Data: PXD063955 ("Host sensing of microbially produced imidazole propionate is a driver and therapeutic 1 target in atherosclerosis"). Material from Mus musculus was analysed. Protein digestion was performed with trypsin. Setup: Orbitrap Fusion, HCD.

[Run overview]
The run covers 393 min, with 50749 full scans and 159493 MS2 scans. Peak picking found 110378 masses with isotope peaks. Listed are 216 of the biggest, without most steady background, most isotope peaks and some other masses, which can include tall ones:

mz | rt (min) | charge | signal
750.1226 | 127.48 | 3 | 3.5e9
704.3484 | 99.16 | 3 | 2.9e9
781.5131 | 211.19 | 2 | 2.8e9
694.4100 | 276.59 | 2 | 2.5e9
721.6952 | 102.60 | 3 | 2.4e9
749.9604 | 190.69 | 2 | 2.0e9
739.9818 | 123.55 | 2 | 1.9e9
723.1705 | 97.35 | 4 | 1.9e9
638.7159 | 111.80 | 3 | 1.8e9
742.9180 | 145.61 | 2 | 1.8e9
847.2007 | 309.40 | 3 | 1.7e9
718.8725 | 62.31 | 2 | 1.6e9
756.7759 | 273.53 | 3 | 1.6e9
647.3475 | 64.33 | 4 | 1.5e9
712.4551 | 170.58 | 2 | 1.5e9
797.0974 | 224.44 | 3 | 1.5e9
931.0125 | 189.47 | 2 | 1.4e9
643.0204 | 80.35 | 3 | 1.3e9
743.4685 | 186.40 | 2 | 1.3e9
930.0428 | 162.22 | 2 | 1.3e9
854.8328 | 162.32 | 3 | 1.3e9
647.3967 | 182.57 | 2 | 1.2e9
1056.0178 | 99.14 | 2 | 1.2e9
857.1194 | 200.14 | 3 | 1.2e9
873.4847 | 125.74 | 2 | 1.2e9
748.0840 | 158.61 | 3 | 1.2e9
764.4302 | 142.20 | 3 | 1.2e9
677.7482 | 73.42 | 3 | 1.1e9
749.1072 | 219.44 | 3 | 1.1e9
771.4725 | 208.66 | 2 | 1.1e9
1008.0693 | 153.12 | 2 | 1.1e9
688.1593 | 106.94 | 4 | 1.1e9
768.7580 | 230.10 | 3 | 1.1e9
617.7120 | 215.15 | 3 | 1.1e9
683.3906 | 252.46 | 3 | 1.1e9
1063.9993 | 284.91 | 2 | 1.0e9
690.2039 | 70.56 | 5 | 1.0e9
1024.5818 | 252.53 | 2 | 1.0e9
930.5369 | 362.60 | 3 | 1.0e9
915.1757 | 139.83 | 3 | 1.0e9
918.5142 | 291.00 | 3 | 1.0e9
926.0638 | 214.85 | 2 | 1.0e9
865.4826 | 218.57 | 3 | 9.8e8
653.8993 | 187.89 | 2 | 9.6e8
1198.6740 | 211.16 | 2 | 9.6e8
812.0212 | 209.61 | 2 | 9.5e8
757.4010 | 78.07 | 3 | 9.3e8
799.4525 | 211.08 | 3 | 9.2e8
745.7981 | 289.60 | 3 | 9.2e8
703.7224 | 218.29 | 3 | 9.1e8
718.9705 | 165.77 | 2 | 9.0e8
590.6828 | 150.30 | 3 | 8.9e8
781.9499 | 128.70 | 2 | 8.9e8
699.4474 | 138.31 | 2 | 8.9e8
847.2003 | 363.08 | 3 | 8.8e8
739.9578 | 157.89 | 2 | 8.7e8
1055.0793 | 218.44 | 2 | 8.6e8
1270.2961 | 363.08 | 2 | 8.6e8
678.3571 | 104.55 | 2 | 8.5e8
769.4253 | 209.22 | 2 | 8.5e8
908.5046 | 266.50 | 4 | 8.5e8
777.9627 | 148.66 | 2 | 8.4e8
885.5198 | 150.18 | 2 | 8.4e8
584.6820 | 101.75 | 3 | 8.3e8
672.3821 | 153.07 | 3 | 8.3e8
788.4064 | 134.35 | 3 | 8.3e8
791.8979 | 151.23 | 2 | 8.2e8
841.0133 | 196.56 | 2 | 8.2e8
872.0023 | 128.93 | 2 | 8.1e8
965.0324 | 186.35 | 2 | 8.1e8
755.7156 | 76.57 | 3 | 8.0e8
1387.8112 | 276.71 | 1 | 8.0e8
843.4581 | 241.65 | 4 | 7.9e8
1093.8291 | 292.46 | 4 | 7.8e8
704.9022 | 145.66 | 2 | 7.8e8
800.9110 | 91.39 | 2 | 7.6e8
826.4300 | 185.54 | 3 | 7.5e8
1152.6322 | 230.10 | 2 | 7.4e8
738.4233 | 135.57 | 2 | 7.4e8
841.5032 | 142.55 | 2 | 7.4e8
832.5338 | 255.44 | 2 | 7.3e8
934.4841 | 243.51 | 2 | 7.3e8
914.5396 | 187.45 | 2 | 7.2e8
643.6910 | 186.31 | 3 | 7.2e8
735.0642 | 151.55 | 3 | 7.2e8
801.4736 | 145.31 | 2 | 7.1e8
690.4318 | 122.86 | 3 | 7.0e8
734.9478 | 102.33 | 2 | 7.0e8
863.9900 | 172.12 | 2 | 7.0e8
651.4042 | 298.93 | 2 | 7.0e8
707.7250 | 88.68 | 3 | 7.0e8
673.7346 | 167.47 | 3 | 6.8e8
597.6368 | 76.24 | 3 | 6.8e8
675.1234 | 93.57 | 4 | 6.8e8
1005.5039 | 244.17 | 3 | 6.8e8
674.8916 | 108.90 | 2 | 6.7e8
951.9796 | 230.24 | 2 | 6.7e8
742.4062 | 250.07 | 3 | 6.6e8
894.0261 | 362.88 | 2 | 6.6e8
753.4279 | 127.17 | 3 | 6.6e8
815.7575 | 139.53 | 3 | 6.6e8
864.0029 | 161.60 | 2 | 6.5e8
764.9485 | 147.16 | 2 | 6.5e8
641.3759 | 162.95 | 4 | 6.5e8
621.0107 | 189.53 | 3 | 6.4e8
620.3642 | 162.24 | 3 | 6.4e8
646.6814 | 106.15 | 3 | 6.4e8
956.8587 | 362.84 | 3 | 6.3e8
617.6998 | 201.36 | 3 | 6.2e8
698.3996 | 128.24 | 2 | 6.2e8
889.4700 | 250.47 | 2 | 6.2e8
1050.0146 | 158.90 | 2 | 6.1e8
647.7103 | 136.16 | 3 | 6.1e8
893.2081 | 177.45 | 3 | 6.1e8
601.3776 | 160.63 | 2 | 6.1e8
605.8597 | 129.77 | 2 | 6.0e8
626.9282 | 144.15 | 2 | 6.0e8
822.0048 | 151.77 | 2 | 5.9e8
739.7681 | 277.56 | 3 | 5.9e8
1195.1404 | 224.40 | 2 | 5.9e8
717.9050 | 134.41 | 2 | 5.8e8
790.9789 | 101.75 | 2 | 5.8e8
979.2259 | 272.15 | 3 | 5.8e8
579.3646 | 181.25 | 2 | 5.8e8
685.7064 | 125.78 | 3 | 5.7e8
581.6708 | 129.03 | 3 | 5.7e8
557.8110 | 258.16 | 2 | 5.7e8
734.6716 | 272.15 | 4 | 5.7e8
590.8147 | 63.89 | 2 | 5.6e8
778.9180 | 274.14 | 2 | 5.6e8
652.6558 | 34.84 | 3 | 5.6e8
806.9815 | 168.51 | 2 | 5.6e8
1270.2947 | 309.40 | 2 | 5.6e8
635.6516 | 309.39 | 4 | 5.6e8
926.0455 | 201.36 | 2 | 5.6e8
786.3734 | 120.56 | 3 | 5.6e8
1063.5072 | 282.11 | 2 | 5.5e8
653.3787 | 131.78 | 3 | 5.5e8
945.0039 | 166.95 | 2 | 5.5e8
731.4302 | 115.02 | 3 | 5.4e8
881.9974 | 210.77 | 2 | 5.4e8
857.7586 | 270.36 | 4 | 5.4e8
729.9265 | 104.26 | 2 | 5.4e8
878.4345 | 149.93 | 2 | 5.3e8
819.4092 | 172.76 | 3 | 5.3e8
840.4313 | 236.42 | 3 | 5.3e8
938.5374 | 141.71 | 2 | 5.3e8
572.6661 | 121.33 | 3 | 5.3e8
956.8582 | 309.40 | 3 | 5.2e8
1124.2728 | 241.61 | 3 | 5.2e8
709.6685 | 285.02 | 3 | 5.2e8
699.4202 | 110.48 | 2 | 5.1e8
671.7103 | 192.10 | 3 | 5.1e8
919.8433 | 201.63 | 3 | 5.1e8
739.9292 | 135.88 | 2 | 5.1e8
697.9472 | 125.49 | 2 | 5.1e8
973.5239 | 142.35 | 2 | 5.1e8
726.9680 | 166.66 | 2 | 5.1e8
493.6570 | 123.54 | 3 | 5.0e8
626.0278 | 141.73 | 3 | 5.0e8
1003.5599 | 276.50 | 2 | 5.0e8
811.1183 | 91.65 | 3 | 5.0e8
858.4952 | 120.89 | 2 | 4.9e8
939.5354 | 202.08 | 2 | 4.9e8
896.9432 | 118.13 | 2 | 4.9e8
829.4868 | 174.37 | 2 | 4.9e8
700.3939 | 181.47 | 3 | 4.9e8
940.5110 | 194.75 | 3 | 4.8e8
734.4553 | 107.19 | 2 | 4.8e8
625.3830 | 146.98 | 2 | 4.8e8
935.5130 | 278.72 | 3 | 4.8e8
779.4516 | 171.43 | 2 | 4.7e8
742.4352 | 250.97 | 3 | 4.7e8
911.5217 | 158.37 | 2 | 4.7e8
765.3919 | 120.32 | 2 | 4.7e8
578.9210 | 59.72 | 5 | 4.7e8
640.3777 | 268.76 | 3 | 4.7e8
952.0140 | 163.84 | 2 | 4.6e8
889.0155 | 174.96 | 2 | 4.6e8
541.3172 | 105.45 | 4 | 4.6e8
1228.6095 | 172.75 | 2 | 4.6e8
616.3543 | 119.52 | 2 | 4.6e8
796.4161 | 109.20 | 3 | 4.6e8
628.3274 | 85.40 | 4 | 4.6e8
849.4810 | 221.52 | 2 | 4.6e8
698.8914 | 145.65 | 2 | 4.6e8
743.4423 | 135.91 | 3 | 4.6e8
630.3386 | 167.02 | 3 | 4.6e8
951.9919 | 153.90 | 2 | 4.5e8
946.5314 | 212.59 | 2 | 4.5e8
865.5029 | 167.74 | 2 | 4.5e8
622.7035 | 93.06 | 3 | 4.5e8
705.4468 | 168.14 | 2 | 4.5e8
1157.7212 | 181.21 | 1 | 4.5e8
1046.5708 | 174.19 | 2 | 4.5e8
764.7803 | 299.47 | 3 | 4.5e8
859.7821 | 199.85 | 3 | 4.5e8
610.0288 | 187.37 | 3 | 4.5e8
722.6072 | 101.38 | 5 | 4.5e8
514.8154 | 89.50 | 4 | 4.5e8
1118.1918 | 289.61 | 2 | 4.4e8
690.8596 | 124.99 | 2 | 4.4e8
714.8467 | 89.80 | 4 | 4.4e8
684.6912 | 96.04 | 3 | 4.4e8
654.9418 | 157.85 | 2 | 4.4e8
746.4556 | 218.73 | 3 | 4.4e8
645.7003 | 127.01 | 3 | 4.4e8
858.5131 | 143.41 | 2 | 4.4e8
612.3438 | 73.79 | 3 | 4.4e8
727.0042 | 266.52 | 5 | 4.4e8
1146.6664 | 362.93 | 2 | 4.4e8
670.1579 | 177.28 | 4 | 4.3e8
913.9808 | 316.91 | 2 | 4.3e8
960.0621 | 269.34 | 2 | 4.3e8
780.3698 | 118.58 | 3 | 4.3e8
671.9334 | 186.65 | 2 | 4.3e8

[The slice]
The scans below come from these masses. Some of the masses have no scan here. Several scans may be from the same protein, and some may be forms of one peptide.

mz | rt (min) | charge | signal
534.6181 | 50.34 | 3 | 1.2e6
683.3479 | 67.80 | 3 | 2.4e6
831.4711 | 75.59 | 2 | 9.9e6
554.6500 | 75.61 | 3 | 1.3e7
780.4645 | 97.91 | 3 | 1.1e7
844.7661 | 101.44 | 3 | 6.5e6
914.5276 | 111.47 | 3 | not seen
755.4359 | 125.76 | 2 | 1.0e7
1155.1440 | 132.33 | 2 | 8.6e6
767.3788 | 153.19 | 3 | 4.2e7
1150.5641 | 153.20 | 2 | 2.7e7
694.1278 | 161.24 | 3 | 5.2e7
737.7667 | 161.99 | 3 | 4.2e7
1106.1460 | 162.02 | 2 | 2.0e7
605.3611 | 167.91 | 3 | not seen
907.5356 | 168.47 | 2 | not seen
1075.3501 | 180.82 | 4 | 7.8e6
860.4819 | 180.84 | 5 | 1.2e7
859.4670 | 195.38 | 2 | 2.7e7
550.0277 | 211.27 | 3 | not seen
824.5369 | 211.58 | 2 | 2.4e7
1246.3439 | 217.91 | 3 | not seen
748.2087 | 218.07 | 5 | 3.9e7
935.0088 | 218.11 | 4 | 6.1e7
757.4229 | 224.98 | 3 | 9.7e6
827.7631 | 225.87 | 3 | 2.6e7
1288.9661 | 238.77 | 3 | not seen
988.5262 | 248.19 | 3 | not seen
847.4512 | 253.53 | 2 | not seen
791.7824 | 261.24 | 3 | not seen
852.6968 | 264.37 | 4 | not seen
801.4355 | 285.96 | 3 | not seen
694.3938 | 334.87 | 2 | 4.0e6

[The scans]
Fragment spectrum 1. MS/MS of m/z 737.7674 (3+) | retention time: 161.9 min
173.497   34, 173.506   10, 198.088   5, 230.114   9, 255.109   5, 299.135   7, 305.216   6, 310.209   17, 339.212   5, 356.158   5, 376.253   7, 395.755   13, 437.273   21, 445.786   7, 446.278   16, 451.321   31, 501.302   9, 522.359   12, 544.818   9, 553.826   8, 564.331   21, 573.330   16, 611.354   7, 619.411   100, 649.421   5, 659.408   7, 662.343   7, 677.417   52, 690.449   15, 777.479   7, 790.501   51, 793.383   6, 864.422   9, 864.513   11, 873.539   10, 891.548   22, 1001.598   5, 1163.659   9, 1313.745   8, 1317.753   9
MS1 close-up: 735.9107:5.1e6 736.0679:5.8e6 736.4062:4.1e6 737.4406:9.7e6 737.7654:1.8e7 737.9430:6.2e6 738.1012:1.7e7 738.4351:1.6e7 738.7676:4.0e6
Best match: [+304.2071]-ATSLLTQSGLASSAPAK[+304.2071]
Confidence: high, 99%
Close rivals: none
Protein: Ribosomal L1 domain-containing protein 1 (Rsl1d1, Q8BVY0)
Interpreted peaks: y1 451.321 | y2 522.359 | y3 619.411 | y3^2 310.209 | y4 690.449 | y5 777.479 | y6 864.513 | b1 376.253 | b3 564.331 | b4 677.417 | b5 790.501 | b6 891.548 | b9 1163.659 | y9-NH3^2 544.818 | b4-H2O 659.408 | b6-H2O 873.539 | b7-H2O 1001.598 | a4 649.421 | int(TQ) 230.114 | cleaved tag 305.216

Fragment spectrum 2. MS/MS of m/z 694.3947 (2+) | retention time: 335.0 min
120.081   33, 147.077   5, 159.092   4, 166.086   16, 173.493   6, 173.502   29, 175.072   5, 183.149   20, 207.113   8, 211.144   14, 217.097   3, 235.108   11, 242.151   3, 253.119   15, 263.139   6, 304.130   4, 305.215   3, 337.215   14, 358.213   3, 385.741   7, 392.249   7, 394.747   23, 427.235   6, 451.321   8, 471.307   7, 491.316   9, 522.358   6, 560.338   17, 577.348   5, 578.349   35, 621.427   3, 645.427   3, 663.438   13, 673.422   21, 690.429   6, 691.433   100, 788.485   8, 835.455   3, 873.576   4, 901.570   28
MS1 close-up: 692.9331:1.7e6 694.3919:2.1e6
Best match: [+304.2071]-SVSLPIFSSF
Confidence: high, 99%
Close rivals: none
Protein: Ribosomal L1 domain-containing protein 1 (Rsl1d1, Q8BVY0)
Interpreted peaks: y1 166.086 | y2 253.119 | b1 392.249 | b2 491.316 | b3 578.349 | b4 691.433 | b5 788.485 | b6 901.570 | y2-H2O 235.108 | b3-H2O 560.338 | b4-H2O 673.422 | a4 663.438 | a6 873.576 | int(SS-CO) 147.077 | int(SS) 175.072 | int(LP-CO) 183.149 | int(LP) 211.144 | int(PIF) 358.213 | immonium F 120.081 | cleaved tag 305.215

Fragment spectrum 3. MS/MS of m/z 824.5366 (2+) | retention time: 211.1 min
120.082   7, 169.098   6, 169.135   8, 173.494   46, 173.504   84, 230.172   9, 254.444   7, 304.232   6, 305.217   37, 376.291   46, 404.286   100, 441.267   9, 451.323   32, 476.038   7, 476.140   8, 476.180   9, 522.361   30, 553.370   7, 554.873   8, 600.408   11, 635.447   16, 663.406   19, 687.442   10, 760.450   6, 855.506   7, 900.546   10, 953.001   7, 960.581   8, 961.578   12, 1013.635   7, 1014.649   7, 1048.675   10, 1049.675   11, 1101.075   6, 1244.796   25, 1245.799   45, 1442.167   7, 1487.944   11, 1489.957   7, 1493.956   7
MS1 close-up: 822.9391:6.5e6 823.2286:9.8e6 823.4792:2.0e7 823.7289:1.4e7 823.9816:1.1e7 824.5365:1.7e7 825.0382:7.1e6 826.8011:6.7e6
Best match: [+304.2071]-VPVSVNLLAK[+304.2071]
Confidence: high, 99%
Close rivals: none
Protein: Ribosomal L1 domain-containing protein 1 (Rsl1d1, Q8BVY0)
Interpreted peaks: y1 451.323 | y2 522.361 | y3 635.447 | y7 1048.675 | y9 1244.796 | b1 404.286 | b3 600.408 | b4 687.442 | b6 900.546 | b7 1013.635 | a1 376.291 | cleaved tag 305.217 | y7 13C 1049.675

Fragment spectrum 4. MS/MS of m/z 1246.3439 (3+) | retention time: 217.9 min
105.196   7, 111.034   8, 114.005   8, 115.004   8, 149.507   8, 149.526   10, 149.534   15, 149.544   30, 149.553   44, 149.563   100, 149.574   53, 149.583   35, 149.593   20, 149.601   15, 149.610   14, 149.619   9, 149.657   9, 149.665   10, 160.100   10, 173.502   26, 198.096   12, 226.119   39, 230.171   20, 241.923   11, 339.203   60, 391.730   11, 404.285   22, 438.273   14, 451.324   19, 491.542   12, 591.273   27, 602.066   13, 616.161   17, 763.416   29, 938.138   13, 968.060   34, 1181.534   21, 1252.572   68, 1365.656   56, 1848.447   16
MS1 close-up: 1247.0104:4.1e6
Best match: [+304.2071]-VTEEC[+57.0215]EEAIPQLVPIGETPDK[+304.2071]ENVK[+304.2071]
Confidence: fairly high, 90%
Close rivals: none
Protein: Ribosomal L1 domain-containing protein 1 (Rsl1d1, Q8BVY0)
Interpreted peaks: y1 451.324 | y12^2 968.060 | b1 404.285 | b4 763.416 | b7 1181.534 | b8 1252.572 | b9 1365.656 | int(IPQ) 339.203 | int(PQLV) 438.273

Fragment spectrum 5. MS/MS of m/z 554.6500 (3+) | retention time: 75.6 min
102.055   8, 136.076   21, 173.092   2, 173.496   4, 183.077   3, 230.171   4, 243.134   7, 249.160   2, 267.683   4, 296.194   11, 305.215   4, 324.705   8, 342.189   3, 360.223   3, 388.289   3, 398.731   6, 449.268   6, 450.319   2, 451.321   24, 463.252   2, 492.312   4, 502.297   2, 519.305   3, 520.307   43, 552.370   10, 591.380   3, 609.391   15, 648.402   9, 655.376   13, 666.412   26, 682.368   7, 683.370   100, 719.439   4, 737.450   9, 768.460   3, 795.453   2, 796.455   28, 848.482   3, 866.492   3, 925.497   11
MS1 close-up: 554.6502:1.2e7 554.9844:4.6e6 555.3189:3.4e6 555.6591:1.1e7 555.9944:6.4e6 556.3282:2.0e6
Best match: [+304.2071]-GSAYLEAGGTK[+304.2071]
Confidence: high, 99%
Close rivals: none
Protein: Exosome complex component MTR3 (Exosc6, Q8BTW3)
Interpreted peaks: y1 451.321 | y2 552.370 | y3 609.391 | y4 666.412 | y5 737.450 | y6 866.492 | b2 449.268 | b3 520.307 | b4 683.370 | b5 796.455 | b6 925.497 | y2-H2O^2 267.683 | y3-H2O 591.380 | y3-H2O^2 296.194 | y4-H2O 648.402 | y4-H2O^2 324.705 | y5-H2O 719.439 | y5-H2O^2 360.223 | y6-H2O 848.482 | b3-H2O 502.297 | a3 492.312 | a4 655.376 | a5 768.460 | int(LE) 243.134 | immonium E 102.055 | immonium Y 136.076 | cleaved tag 305.215

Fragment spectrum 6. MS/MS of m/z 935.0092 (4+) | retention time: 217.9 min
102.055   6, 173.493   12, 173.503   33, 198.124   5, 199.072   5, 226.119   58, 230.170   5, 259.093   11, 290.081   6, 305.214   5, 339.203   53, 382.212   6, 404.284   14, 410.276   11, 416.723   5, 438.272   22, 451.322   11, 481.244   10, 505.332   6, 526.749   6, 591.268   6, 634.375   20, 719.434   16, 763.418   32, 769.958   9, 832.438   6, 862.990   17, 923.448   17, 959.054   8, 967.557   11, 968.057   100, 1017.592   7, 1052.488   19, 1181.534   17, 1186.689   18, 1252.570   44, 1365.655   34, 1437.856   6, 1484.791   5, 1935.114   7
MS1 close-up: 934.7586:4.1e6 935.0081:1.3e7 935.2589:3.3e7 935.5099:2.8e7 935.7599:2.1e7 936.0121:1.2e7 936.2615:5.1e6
Same neutral mass as scan 4, in a different charge state and at about the same time. Shared peaks include scan 4's b1, b4, b7, b8, b9, y1 and y12^2.
Best match: [+304.2071]-VTEEC[+57.0215]EEAIPQLVPIGETPDK[+304.2071]ENVK[+304.2071]
Confidence: high, 99%
Close rivals: none
Protein: Ribosomal L1 domain-containing protein 1 (Rsl1d1, Q8BVY0)
Interpreted peaks: y1 451.322 | y7 1437.856 | y7^2 719.434 | y8^2 769.958 | y10^2 862.990 | y12 1935.114 | y12^2 968.057 | y13^2 1017.592 | y16^2 1186.689 | b1 404.284 | b2 505.332 | b3 634.375 | b4 763.418 | b5 923.448 | b6 1052.488 | b7 1181.534 | b8 1252.570 | b9 1365.655 | y12-H2O^2 959.054 | int(PQ-CO) 198.124 | int(PQ) 226.119 | int(EE) 259.093 | int(EC[+57.0215]) 290.081 | int(IPQ) 339.203 | int(PQLV) 438.272 | immonium E 102.055 | cleaved tag 305.214

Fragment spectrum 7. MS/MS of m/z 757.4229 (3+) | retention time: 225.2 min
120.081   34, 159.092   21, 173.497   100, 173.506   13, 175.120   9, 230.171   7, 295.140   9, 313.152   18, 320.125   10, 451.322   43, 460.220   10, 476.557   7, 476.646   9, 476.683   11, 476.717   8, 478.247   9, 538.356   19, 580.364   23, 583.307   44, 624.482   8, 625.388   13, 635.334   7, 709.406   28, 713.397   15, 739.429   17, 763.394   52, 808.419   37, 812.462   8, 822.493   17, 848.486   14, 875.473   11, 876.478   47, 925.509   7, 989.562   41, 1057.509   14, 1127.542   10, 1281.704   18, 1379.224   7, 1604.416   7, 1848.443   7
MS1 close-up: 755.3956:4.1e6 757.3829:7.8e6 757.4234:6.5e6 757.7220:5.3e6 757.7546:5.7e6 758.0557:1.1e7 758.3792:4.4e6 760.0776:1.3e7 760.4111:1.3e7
Best match: [+304.2071]-EGGSAGLIPSQFLEEK[+304.2071]
Confidence: high, 99%
Close rivals: none
Protein: Protein PALS2 (Pals2, Q9JLB0)
Interpreted peaks: y1 451.322 | y2 580.364 | y3 709.406 | y4 822.493 | y8 1281.704 | b4 635.334 | b6 763.394 | b7 876.478 | b8 989.562 | a7 848.486 | int(PSQ-H2O) 295.140 | int(PSQ) 313.152 | int(PSQF) 460.220 | immonium F 120.081
Looks chimeric with: [+304.2071]-YDPQFGDAFWNSSK[+304.2071]/3 at m/z 757.39, with y2 538.356 | b2 583.307 | y3 625.388 | y4 739.429 | b4 808.419 | y5 925.509 | b7 1127.542

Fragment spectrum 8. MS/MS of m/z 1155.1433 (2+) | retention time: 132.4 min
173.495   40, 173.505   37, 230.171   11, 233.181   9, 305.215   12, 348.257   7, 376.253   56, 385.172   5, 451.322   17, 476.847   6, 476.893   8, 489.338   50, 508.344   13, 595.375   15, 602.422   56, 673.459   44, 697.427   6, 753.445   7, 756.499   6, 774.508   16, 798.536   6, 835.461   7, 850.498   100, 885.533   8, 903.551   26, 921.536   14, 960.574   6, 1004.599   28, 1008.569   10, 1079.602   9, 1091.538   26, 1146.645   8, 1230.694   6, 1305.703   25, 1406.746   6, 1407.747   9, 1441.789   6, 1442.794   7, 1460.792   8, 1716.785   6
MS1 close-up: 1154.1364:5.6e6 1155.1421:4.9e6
Best match: [+304.2071]-ALLATETPEASAPGTSGK[+304.2071]
Confidence: high, 99%
Close rivals: none
Protein: Ribosomal L1 domain-containing protein 1 (Rsl1d1, Q8BVY0)
Interpreted peaks: y1 451.322 | y2 508.344 | y3 595.375 | y5 753.445 | y6 850.498 | y7 921.536 | y8 1008.569 | y9 1079.602 | y11 1305.703 | y12 1406.746 | b1 376.253 | b2 489.338 | b3 602.422 | b4 673.459 | b5 774.508 | b6 903.551 | b7 1004.599 | b9 1230.694 | b5-H2O 756.499 | b6-H2O 885.533 | b12-H2O 1441.789 | a1 348.257 | parent-NH3^2 1146.645 | int(PEAS) 385.172 | cleaved tag 305.215 | y12 13C 1407.747 | b12-H2O 13C 1442.794

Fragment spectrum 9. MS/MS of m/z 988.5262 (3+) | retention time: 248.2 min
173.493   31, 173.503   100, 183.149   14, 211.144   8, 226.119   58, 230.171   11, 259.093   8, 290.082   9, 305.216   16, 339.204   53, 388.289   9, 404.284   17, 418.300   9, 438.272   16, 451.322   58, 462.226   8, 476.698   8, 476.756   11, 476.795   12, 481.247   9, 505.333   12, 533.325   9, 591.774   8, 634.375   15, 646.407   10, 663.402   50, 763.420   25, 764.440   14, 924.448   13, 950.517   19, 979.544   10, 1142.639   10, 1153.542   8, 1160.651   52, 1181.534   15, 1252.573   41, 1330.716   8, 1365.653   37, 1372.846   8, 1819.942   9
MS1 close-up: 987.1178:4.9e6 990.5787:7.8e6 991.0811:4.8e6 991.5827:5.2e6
Best match: [+304.2071]-VTEEC[+57.0215]EEAIPQLVPIGETPDK[+304.2071] with an M+1 precursor
Confidence: high, 99%
Close rivals: none
Protein: Ribosomal L1 domain-containing protein 1 (Rsl1d1, Q8BVY0)
Interpreted peaks: y1 451.322 | y3 663.402 | y6 950.517 | y8 1160.651 | b1 404.284 | b2 505.333 | b3 634.375 | b4 763.420 | b7 1181.534 | b8 1252.573 | b9 1365.653 | y8-H2O 1142.639 | a7 1153.542 | int(IP-CO) 183.149 | int(IP) 211.144 | int(PQ) 226.119 | int(EE) 259.093 | int(EC[+57.0215]) 290.082 | int(IPQ) 339.204 | int(PQLV) 438.272 | cleaved tag 305.216

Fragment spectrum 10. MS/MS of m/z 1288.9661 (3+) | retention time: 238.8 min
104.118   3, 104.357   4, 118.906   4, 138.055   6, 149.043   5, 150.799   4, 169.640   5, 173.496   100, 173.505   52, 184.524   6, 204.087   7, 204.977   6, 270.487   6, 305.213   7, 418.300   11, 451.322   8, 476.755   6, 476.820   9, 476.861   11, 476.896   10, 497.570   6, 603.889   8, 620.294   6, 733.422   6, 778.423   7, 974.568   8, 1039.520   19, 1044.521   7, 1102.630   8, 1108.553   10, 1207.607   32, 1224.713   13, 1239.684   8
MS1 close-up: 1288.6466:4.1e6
Best match: [+304.2071]-LEWLQQHPGEATC[+57.0215]AGPYLSVDPAPPAAEQDVGR with an M+1 precursor
Confidence: low, 60%
Close rivals: other [low, 40%]
Protein: Deoxyhypusine hydroxylase (Dohh, Q99LN9), if the peptide is right
Interpreted peaks: y10 1039.520 | y12 1207.607 | b1 418.300 | b3 733.422 | b5 974.568 | b6 1102.630 | b7 1239.684 | cleaved tag 305.213

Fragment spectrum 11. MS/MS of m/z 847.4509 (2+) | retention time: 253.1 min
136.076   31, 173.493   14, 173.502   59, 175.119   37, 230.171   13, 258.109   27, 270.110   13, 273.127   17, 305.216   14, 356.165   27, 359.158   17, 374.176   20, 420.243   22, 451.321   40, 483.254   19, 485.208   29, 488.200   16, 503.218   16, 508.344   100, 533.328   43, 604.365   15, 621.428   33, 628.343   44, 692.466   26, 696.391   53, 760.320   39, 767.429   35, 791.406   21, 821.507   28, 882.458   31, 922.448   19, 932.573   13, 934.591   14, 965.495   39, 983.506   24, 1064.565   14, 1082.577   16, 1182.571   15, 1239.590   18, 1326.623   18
Best match: [+42.0106]-MVTEQEIEAIGK[+304.2071]
Confidence: high, 99%
Close rivals: none
Protein: Deoxyhypusine hydroxylase (Dohh, Q99LN9)
Interpreted peaks: y1 451.321 | y2 508.344 | y3 621.428 | y4 692.466 | y5 821.507 | y6 934.591 | b2 273.127 | b3 374.176 | b4 503.218 | b6 760.320 | b3-H2O 356.165 | b4-H2O 485.208 | int(TEQ) 359.158 | int(TEQE) 488.200 | cleaved tag 305.216

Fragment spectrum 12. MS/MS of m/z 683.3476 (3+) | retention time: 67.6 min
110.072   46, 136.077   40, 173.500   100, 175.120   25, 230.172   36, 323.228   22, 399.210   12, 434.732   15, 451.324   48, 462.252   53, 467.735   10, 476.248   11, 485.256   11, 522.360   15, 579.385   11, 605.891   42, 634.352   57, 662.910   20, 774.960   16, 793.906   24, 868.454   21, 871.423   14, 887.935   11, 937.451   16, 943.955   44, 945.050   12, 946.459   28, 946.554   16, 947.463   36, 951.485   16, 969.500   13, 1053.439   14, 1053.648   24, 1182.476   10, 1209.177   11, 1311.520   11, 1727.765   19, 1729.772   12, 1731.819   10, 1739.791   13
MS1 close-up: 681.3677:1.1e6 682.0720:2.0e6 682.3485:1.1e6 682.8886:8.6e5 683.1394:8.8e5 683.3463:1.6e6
Best match: [+304.2071]-K[+304.2071]EESMEEDMGVR
Confidence: high, 99%
Close rivals: none
Protein: MORC family CW-type zinc finger protein 3 (Morc3, F7BJB9)
Interpreted peaks: y1 175.120 | y4 462.252 | y9 1053.439 | y10 1182.476 | y11 1311.520 | b8^2 793.906 | b10^2 887.935 | b11^2 937.451

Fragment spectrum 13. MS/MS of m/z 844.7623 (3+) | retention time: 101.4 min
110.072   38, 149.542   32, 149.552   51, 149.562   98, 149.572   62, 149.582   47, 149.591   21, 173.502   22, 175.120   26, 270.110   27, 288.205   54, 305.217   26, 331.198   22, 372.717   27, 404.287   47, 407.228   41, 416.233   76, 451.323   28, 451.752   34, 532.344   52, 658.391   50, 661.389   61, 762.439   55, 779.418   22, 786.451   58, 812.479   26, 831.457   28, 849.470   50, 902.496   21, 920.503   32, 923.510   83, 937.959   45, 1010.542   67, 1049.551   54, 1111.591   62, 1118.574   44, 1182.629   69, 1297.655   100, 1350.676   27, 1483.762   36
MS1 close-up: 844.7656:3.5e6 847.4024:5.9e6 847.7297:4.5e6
Best match: [+304.2071]-VQETSAESVDATSHQLQELR
Confidence: fairly high, 90%
Close rivals: none
Protein: MORC family CW-type zinc finger protein 3 (Morc3, F7BJB9)
Interpreted peaks: y1 175.120 | y2 288.205 | y5 658.391 | y6 786.451 | y7 923.510 | y8 1010.542 | y9 1111.591 | y10 1182.629 | y11 1297.655 | y13 1483.762 | b1 404.287 | b2 532.344 | b3 661.389 | b4 762.439 | b5 849.470 | b6 920.503 | b7 1049.551 | b10 1350.676 | b15^2 937.959 | b5-H2O 831.457 | b6-H2O 902.496 | b8-H2O 1118.574 | immonium H 110.072 | cleaved tag 305.217

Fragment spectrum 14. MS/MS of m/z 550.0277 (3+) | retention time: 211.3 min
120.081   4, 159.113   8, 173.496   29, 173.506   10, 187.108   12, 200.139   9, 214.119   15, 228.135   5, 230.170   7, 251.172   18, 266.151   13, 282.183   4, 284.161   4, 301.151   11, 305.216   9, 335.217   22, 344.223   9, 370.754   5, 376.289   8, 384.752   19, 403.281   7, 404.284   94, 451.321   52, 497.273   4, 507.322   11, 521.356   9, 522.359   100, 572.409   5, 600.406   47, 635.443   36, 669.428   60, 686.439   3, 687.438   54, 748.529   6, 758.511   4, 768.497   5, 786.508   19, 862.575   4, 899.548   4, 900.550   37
The same neutral mass as scan 3, in a different charge state and at about the same time. Shared peaks include scan 3's b1, b3, b4, b6, y1, y2 and y3.
Best match: [+304.2071]-VPVSVNLLAK[+304.2071]
Confidence: high, 99%
Close rivals: none
Protein: Ribosomal L1 domain-containing protein 1 (Rsl1d1, Q8BVY0)
Interpreted peaks: y1 451.321 | y2 522.359 | y3 635.443 | y4 748.529 | y5 862.575 | b1 404.284 | b3 600.406 | b4 687.438 | b5 786.508 | b6 900.550 | b4-H2O 669.428 | b5-H2O 768.497 | a1 376.289 | a3 572.409 | a5 758.511 | int(VS-CO) 159.113 | int(VS) 187.108 | int(NL-CO) 200.139 | int(VN) 214.119 | int(NL) 228.135 | int(PVS-H2O) 266.151 | int(PVS) 284.161 | int(SVN) 301.151 | int(PVSVN) 497.273 | cleaved tag 305.216

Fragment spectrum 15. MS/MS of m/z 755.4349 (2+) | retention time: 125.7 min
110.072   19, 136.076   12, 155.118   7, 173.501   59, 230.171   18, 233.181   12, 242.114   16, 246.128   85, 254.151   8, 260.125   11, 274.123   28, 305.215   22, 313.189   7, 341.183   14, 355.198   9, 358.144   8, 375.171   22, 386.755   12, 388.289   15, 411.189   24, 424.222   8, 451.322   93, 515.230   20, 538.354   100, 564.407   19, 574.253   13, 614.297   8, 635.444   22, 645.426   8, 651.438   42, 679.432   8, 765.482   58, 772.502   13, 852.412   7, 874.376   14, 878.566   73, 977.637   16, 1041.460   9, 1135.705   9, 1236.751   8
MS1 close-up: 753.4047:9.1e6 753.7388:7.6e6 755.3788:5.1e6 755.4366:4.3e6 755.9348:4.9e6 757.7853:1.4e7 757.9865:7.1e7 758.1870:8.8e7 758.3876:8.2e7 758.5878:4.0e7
Best match: C[+57.0215]ITGTVLNISK[+304.2071]
Confidence: high, 99%
Close rivals: none
Protein: Ribosomal L1 domain-containing protein 1 (Rsl1d1, Q8BVY0)
Interpreted peaks: y1 451.322 | y2 538.354 | y3 651.438 | y4 765.482 | y5 878.566 | y6 977.637 | y8 1135.705 | y9 1236.751 | b2 274.123 | b3 375.171 | b5-H2O 515.230 | b6-H2O 614.297 | a2 246.128 | int(TGT-H2O) 242.114 | int(TGT) 260.125 | cleaved tag 305.215

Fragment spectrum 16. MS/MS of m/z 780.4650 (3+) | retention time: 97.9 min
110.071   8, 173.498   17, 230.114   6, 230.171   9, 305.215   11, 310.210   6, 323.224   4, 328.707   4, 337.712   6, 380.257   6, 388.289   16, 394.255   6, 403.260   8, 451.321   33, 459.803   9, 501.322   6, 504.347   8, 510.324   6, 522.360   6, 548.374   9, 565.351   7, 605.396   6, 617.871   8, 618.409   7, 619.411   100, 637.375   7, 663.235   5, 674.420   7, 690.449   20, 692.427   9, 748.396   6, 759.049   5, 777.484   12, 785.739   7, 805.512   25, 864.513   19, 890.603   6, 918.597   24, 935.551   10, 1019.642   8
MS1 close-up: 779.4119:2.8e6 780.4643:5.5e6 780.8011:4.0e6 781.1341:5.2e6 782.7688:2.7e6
Compared with scan 1, the neutral mass is about 128.09 Da heavier. The peaks in common include scan 1's y1, y2, y3, y3^2, y4, y5 and y6. Moved by the same mass: scan 1's b1 to 504.347 (b2 here), b3 to 692.427 (b4 here), b4 to 805.512 (b5 here), b5 to 918.597 (b6 here), b6 to 1019.642 (b7 here).
Best match: K[+304.2071]ATSLLTQSGLASSAPAK[+304.2071]
Confidence: fairly high, 85%
Close rivals: [+304.2071]-KATSLLTQSGLASSAPAK[+304.2071] [very low, 10%]
Localization is not certain.
Protein: Ribosomal L1 domain-containing protein 1 (Rsl1d1, Q8BVY0)
Interpreted peaks (first sequence): y1 451.321 | y2 522.360 | y3 619.411 | y3^2 310.210 | y4 690.449 | y5 777.484 | y6 864.513 | y7 935.551 | b2 504.347 | b3 605.396 | b4 692.427 | b5 805.512 | b5^2 403.260 | b6 918.597 | b6^2 459.803 | b7 1019.642 | b7^2 510.324 | b9^2 617.871 | b4-H2O 674.420 | b4-H2O^2 337.712 | b5-H2O^2 394.255 | b7-H2O^2 501.322 | b8-H2O^2 565.351 | b10-H2O^2 637.375 | a6 890.603 | int(TQ) 230.114 | cleaved tag 305.215

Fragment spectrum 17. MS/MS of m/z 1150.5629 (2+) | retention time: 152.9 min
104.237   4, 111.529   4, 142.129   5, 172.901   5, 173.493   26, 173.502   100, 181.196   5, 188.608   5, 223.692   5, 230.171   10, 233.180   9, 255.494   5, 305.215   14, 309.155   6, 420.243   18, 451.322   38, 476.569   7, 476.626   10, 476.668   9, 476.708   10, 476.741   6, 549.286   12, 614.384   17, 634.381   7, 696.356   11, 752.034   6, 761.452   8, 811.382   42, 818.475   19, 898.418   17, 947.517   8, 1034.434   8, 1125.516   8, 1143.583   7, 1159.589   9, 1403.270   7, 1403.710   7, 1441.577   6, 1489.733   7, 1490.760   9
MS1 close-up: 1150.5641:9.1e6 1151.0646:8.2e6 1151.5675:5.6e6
Best match: [+304.2071]-DEFDSPEQTEGFYK[+304.2071]
Confidence: high, 99%
Close rivals: none
Protein: Ribosomal L1 domain-containing protein 1 (Rsl1d1, Q8BVY0)
Interpreted peaks: y1 451.322 | y2 614.384 | y3 761.452 | y4 818.475 | y5 947.517 | b1 420.243 | b2 549.286 | b3 696.356 | b4 811.382 | b5 898.418 | y7-NH3 1159.589 | cleaved tag 305.215

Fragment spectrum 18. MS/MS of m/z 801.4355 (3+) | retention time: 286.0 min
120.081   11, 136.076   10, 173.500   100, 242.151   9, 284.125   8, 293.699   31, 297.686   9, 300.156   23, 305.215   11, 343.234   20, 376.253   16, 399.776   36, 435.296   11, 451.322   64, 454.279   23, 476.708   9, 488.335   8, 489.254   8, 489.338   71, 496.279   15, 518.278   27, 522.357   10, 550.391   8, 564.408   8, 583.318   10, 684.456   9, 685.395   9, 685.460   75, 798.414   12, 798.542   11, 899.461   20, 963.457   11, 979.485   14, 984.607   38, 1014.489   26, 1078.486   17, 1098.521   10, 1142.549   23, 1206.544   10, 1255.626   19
Best match: [+304.2071]-AIPVLADVLQDTSQEPM[+15.9949]VR
Confidence: high, 99%
Close rivals: none
Protein: Deoxyhypusine hydroxylase (Dohh, Q99LN9)
Interpreted peaks: y4 518.278 | y8 963.457 | y9 1078.486 | y10 1206.544 | b1 376.253 | b2 489.338 | b4 685.460 | b5 798.542 | b7 984.607 | y4-CH4SO 454.279 | y5-CH4SO 583.318 | y7-CH4SO 798.414 | y8-CH4SO 899.461 | y9-CH4SO 1014.489 | y10-CH4SO 1142.549 | y11-CH4SO 1255.626 | int(LAD) 300.156 | int(PVLAD) 496.279 | cleaved tag 305.215

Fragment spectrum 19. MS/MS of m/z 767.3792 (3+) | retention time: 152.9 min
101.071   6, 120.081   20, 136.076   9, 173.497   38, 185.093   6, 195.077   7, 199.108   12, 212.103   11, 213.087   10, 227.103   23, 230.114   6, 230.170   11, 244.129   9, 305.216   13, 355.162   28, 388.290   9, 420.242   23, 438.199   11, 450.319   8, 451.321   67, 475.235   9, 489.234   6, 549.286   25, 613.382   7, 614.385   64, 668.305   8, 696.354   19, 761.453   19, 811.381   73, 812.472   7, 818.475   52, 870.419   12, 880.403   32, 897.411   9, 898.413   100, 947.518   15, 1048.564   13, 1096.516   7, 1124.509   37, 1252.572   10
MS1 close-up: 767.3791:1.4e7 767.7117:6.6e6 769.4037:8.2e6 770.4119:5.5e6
Same neutral mass as scan 17, in a different charge state and at about the same time. The peaks in common include that scan's b3, b4, b5, y1, y2, y3, y4 and y5.
Best match: [+304.2071]-DEFDSPEQTEGFYK[+304.2071]
Confidence: high, 99%
Close rivals: none
Protein: Ribosomal L1 domain-containing protein 1 (Rsl1d1, Q8BVY0)
Interpreted peaks: y1 451.321 | y2 614.385 | y3 761.453 | y4 818.475 | y5 947.518 | y6 1048.564 | b1 420.242 | b2 549.286 | b3 696.354 | b4 811.381 | b5 898.413 | b7 1124.509 | b8 1252.572 | b5-H2O 880.403 | a5 870.419 | a7 1096.516 | int(SP) 185.093 | int(PE-CO) 199.108 | int(QT-H2O) 212.103 | int(PE) 227.103 | int(QT) 230.114 | int(PEQ) 355.162 | immonium Q 101.071 | immonium F 120.081 | immonium Y 136.076 | cleaved tag 305.216

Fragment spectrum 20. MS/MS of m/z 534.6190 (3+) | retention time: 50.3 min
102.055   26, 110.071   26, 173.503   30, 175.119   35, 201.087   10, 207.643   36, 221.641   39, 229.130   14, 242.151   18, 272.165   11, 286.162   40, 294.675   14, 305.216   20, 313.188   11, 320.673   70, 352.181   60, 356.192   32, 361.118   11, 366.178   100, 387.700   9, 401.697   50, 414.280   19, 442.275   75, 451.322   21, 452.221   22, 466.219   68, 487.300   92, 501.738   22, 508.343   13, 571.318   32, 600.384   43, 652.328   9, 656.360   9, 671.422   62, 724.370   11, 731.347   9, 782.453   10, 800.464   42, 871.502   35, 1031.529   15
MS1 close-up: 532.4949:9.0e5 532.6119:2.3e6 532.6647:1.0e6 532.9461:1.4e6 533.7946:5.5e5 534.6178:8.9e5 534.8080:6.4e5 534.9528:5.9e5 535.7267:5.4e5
Best match: [+304.2071]-HEC[+57.0215]AEALGAIAR
Confidence: high, 99%
Close rivals: none
Protein: Deoxyhypusine hydroxylase (Dohh, Q99LN9)
Interpreted peaks: y1 175.119 | y5 487.300 | y6 600.384 | y7 671.422 | y8 800.464 | y9 871.502 | y10 1031.529 | b1 442.275 | b1^2 221.641 | b2 571.318 | b2^2 286.162 | b3 731.347 | b3^2 366.178 | b4^2 401.697 | b5^2 466.219 | b6^2 501.738 | y2-NH3 229.130 | y8-H2O 782.453 | a1 414.280 | int(AE) 201.087 | int(ALG) 242.151 | int(ALGA) 313.188 | int(EC[+57.0215]A) 361.118 | immonium E 102.055 | immonium H 110.071 | cleaved tag 305.216

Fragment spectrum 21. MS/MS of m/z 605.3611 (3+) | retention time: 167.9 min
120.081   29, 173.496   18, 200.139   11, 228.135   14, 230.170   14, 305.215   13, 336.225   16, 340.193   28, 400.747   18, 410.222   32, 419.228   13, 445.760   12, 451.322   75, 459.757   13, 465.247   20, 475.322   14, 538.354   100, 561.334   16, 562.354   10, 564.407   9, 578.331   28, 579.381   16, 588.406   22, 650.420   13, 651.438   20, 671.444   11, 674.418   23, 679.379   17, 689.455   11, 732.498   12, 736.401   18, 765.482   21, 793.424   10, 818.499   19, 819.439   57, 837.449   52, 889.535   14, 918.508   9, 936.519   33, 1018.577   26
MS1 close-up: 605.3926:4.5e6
Against scan 15, the neutral mass is about 304.21 Da heavier. Shared peaks include that scan's y1, y2, y3 and y4. Moved by the same mass: that scan's b2 to 578.331, b3 to 679.379.
Best match: [+304.2071]-C[+57.0215]ITGTVLNISK[+304.2071]
Confidence: high, 99%
Close rivals: none
Protein: Ribosomal L1 domain-containing protein 1 (Rsl1d1, Q8BVY0)
Interpreted peaks: y1 451.322 | y2 538.354 | y3 651.438 | y4 765.482 | b1 465.247 | b2 578.331 | b3 679.379 | b4 736.401 | b5 837.449 | b6 936.519 | b5-H2O 819.439 | b6-H2O 918.508 | int(LN-CO) 200.139 | int(LN) 228.135 | cleaved tag 305.215

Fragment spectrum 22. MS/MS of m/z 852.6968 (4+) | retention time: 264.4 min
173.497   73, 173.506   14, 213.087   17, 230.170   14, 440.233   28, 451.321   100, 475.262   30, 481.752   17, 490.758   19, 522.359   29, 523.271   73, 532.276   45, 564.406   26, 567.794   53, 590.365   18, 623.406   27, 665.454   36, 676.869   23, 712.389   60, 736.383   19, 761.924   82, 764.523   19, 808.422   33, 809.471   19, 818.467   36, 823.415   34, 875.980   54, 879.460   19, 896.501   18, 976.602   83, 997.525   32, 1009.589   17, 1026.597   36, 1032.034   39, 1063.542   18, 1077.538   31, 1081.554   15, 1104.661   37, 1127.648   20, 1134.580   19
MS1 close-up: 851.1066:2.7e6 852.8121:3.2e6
Best match: [+304.2071]-GSASESPSASVAEATTTDVQVTPTALLQLDR with an M+1 precursor
Confidence: low, 60%
Close rivals: other [low, 40%]
Protein: Ribosomal L1 domain-containing protein 1 (Rsl1d1, Q8BVY0), if the peptide is right
Interpreted peaks: y9 1026.597 | y10 1127.648 | b5 736.383 | b6 823.415 | y20-NH3^2 1063.542

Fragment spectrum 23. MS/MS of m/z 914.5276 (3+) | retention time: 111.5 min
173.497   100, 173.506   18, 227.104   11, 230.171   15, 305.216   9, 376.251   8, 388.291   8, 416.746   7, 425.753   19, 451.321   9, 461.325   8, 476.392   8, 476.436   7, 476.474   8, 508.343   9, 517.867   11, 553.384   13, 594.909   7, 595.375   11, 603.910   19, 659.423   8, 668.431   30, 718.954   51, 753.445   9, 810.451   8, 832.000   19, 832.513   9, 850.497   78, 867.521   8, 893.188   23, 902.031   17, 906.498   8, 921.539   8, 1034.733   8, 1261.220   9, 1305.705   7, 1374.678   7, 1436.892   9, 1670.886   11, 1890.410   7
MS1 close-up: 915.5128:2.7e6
Against scan 8, this peptide measures about 432.29 Da heavier. Recurring here: that scan's y1, y2, y3, y5, y6, y7 and y11. Moved by the same mass: that scan's b3 to 1034.733 (b4 here), b7 to 1436.892 (b8 here).
Best match: [+304.2071]-K[+304.2071]ALLATETPEASAPGTSGK[+304.2071]
Confidence: fairly high, 90%
Close rivals: none
Protein: Ribosomal L1 domain-containing protein 1 (Rsl1d1, Q8BVY0)
Interpreted peaks: y1 451.321 | y2 508.343 | y3 595.375 | y5 753.445 | y6 850.497 | y6^2 425.753 | y7 921.539 | y11 1305.705 | b3^2 461.325 | b4 1034.733 | b4^2 517.867 | b5^2 553.384 | b6^2 603.910 | b7^2 668.431 | b8 1436.892 | b8^2 718.954 | b10^2 832.000 | b11^2 867.521 | y6-H2O^2 416.746 | b6-H2O^2 594.909 | b7-H2O^2 659.423 | b12-H2O^2 902.031 | int(PE) 227.104 | cleaved tag 305.216

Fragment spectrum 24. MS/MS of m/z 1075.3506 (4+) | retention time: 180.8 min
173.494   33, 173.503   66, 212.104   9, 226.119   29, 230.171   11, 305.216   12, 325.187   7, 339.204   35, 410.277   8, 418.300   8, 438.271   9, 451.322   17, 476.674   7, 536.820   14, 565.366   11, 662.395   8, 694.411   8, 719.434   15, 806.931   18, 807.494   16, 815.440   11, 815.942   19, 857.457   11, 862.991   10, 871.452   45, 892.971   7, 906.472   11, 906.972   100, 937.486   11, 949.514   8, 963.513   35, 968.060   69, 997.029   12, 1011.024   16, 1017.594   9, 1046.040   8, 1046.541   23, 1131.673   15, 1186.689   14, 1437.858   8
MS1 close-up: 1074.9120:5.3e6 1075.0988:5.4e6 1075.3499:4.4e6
Best match: [+304.2071]-QK[+304.2071]VTEEC[+57.0215]EEAIPQLVPIGETPDK[+304.2071]ENVK[+304.2071] with an M+1 precursor
Confidence: fairly high, 90%
Close rivals: none
Protein: Ribosomal L1 domain-containing protein 1 (Rsl1d1, Q8BVY0)
Interpreted peaks: y1 451.322 | y7 1437.858 | y7^2 719.434 | y10^2 862.991 | y12^2 968.060 | y13^2 1017.594 | y16^2 1186.689 | b6^2 662.395 | b8^2 806.931 | b9^2 871.452 | b10^2 906.972 | b11^2 963.513 | int(PQ) 226.119 | int(IPQ) 339.204 | int(PQLV) 438.271 | cleaved tag 305.216

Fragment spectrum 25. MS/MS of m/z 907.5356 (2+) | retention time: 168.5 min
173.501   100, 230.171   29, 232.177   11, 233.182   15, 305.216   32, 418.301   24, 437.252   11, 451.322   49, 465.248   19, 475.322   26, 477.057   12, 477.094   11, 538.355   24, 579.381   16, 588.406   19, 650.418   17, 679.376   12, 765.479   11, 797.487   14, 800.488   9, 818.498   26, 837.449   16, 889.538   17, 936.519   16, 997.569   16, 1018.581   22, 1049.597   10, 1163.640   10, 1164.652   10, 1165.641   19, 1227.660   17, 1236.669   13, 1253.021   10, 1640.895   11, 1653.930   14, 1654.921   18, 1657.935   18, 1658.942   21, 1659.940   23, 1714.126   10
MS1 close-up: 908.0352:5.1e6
The same neutral mass as scan 21, at another charge. Shared peaks include scan 21's b1, b3, b5, b6, y1, y2 and y4.
Best match: [+304.2071]-C[+57.0215]ITGTVLNISK[+304.2071]
Confidence: high, 99%
Close rivals: none
Protein: Ribosomal L1 domain-containing protein 1 (Rsl1d1, Q8BVY0)
Interpreted peaks: y1 451.322 | y2 538.355 | y4 765.479 | b1 465.248 | b3 679.376 | b5 837.449 | b6 936.519 | b7 1049.597 | b8 1163.640 | a1 437.252 | cleaved tag 305.216 | b8 13C 1164.652

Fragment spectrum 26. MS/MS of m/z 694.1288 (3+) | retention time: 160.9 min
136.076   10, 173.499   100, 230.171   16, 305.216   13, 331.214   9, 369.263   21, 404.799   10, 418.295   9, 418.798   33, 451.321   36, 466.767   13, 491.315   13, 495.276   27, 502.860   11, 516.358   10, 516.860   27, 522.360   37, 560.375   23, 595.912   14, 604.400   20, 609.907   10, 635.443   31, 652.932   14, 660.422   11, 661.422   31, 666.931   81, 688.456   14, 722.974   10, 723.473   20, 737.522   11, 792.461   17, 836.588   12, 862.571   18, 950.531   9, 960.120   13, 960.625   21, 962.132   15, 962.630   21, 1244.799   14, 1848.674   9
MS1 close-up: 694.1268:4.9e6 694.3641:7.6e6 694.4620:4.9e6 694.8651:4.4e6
Against scan 14, this peptide measures about 432.30 Da heavier. Recurring here: that scan's y1, y2, y3 and y5. Shifted by that mass: that scan's b1 to 836.588 (b2 here).
Best match: [+304.2071]-K[+304.2071]VPVSVNLLAK[+304.2071]
Confidence: high, 99%
Close rivals: none
Protein: Ribosomal L1 domain-containing protein 1 (Rsl1d1, Q8BVY0)
Interpreted peaks: y1 451.321 | y2 522.360 | y3 635.443 | y5 862.571 | y9 1244.799 | b1 737.522 | b1^2 369.263 | b2 836.588 | b2^2 418.798 | b4^2 516.860 | b5^2 560.375 | b6^2 609.907 | b7^2 666.931 | b8^2 723.473 | parent-NH3^3 688.456 | cleaved tag 305.216

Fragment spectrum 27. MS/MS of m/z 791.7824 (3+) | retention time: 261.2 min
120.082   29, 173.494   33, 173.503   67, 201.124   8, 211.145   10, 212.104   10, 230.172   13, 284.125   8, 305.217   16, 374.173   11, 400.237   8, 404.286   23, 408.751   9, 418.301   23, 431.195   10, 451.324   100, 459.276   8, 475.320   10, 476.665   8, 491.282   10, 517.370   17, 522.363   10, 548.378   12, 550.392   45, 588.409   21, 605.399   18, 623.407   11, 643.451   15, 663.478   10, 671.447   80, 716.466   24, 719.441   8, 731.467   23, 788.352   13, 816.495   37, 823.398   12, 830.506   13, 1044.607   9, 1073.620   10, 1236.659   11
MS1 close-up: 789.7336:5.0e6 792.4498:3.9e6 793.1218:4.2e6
Best match: [+304.2071]-LGPVPFEGLEDVPNGPK[+304.2071]
Confidence: high, 99%
Close rivals: none
Protein: Melanoma-associated antigen E1 (Magee1, Q6PCZ4)
Interpreted peaks: y1 451.324 | y2 548.378 | y3 605.399 | y4 719.441 | y5 816.495 | y5^2 408.751 | b1 418.301 | b2 475.320 | b4 671.447 | b7 1044.607 | y5-NH3^2 400.237 | a4 643.451 | int(PN) 212.104 | int(PFE) 374.173 | int(PFEG) 431.195 | immonium F 120.082 | cleaved tag 305.217

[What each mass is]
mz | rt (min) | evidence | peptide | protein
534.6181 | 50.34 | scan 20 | [+304.2071]-HEC[+57.0215]AEALGAIAR | Dohh
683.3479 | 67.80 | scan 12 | [+304.2071]-K[+304.2071]EESMEEDMGVR | Morc3
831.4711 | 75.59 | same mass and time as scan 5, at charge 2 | [+304.2071]-GSAYLEAGGTK[+304.2071] | Exosc6
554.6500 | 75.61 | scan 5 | [+304.2071]-GSAYLEAGGTK[+304.2071] | Exosc6
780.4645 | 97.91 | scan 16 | K[+304.2071]ATSLLTQSGLASSAPAK[+304.2071] (site uncertain) | Rsl1d1
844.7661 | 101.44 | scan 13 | [+304.2071]-VQETSAESVDATSHQLQELR | Morc3
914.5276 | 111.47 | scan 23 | [+304.2071]-K[+304.2071]ALLATETPEASAPGTSGK[+304.2071] | Rsl1d1
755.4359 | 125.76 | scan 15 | C[+57.0215]ITGTVLNISK[+304.2071] | Rsl1d1
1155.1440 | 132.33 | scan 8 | [+304.2071]-ALLATETPEASAPGTSGK[+304.2071] | Rsl1d1
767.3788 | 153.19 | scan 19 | [+304.2071]-DEFDSPEQTEGFYK[+304.2071] | Rsl1d1
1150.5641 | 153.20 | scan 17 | [+304.2071]-DEFDSPEQTEGFYK[+304.2071] | Rsl1d1
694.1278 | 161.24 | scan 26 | [+304.2071]-K[+304.2071]VPVSVNLLAK[+304.2071] | Rsl1d1
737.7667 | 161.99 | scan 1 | [+304.2071]-ATSLLTQSGLASSAPAK[+304.2071] | Rsl1d1
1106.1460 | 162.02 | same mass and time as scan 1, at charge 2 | [+304.2071]-ATSLLTQSGLASSAPAK[+304.2071] | Rsl1d1
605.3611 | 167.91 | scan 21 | [+304.2071]-C[+57.0215]ITGTVLNISK[+304.2071] | Rsl1d1
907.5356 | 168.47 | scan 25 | [+304.2071]-C[+57.0215]ITGTVLNISK[+304.2071] | Rsl1d1
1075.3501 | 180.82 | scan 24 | [+304.2071]-QK[+304.2071]VTEEC[+57.0215]EEAIPQLVPIGETPDK[+304.2071]ENVK[+304.2071] with an M+1 precursor | Rsl1d1
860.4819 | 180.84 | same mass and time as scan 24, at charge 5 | [+304.2071]-QK[+304.2071]VTEEC[+57.0215]EEAIPQLVPIGETPDK[+304.2071]ENVK[+304.2071] with an M+1 precursor | Rsl1d1
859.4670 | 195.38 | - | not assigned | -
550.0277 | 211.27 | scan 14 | [+304.2071]-VPVSVNLLAK[+304.2071] | Rsl1d1
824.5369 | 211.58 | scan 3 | [+304.2071]-VPVSVNLLAK[+304.2071] | Rsl1d1
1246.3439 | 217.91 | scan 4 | [+304.2071]-VTEEC[+57.0215]EEAIPQLVPIGETPDK[+304.2071]ENVK[+304.2071] | Rsl1d1
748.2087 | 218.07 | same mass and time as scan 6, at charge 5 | [+304.2071]-VTEEC[+57.0215]EEAIPQLVPIGETPDK[+304.2071]ENVK[+304.2071] | Rsl1d1
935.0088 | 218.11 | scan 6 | [+304.2071]-VTEEC[+57.0215]EEAIPQLVPIGETPDK[+304.2071]ENVK[+304.2071] | Rsl1d1
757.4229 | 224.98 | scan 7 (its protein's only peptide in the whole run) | [+304.2071]-EGGSAGLIPSQFLEEK[+304.2071] | Pals2 (rests on one peptide)
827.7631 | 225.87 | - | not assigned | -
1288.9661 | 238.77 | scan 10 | [+304.2071]-LEWLQQHPGEATC[+57.0215]AGPYLSVDPAPPAAEQDVGR with an M+1 precursor (uncertain) | Dohh, if the peptide is right
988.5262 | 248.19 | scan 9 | [+304.2071]-VTEEC[+57.0215]EEAIPQLVPIGETPDK[+304.2071] with an M+1 precursor | Rsl1d1
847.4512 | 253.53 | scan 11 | [+42.0106]-MVTEQEIEAIGK[+304.2071] | Dohh
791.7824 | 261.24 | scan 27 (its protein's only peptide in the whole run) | [+304.2071]-LGPVPFEGLEDVPNGPK[+304.2071] | Magee1 (rests on one peptide)
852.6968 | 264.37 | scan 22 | [+304.2071]-GSASESPSASVAEATTTDVQVTPTALLQLDR with an M+1 precursor (uncertain) | Rsl1d1, if the peptide is right
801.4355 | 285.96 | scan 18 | [+304.2071]-AIPVLADVLQDTSQEPM[+15.9949]VR | Dohh
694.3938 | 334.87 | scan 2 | [+304.2071]-SVSLPIFSSF | Rsl1d1

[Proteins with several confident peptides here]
- Scans 1, 2, 3, 4, 6, 8, 9, 14, 15, 16, 17, 19, 21, 23, 24, 25 and 26: 12 peptides of Ribosomal L1 domain-containing protein 1 (Rsl1d1, Q8BVY0). These scans cover residues 101-114, 177-187, 196-206, 257-266, 308-325, 341-367 and 392-410 of its 452 residues. Scan 22 may belong here too.
- Scans 11, 18 and 20: 3 peptides of Deoxyhypusine hydroxylase (Dohh, Q99LN9). These scans cover residues 1-12, 70-88 and 241-252 of its 302 residues. Scan 10 may belong here too.
- Scans 12 and 13: 2 peptides of MORC family CW-type zinc finger protein 3 (Morc3, F7BJB9). These scans cover residues 658-669 and 684-703 of its 942 residues.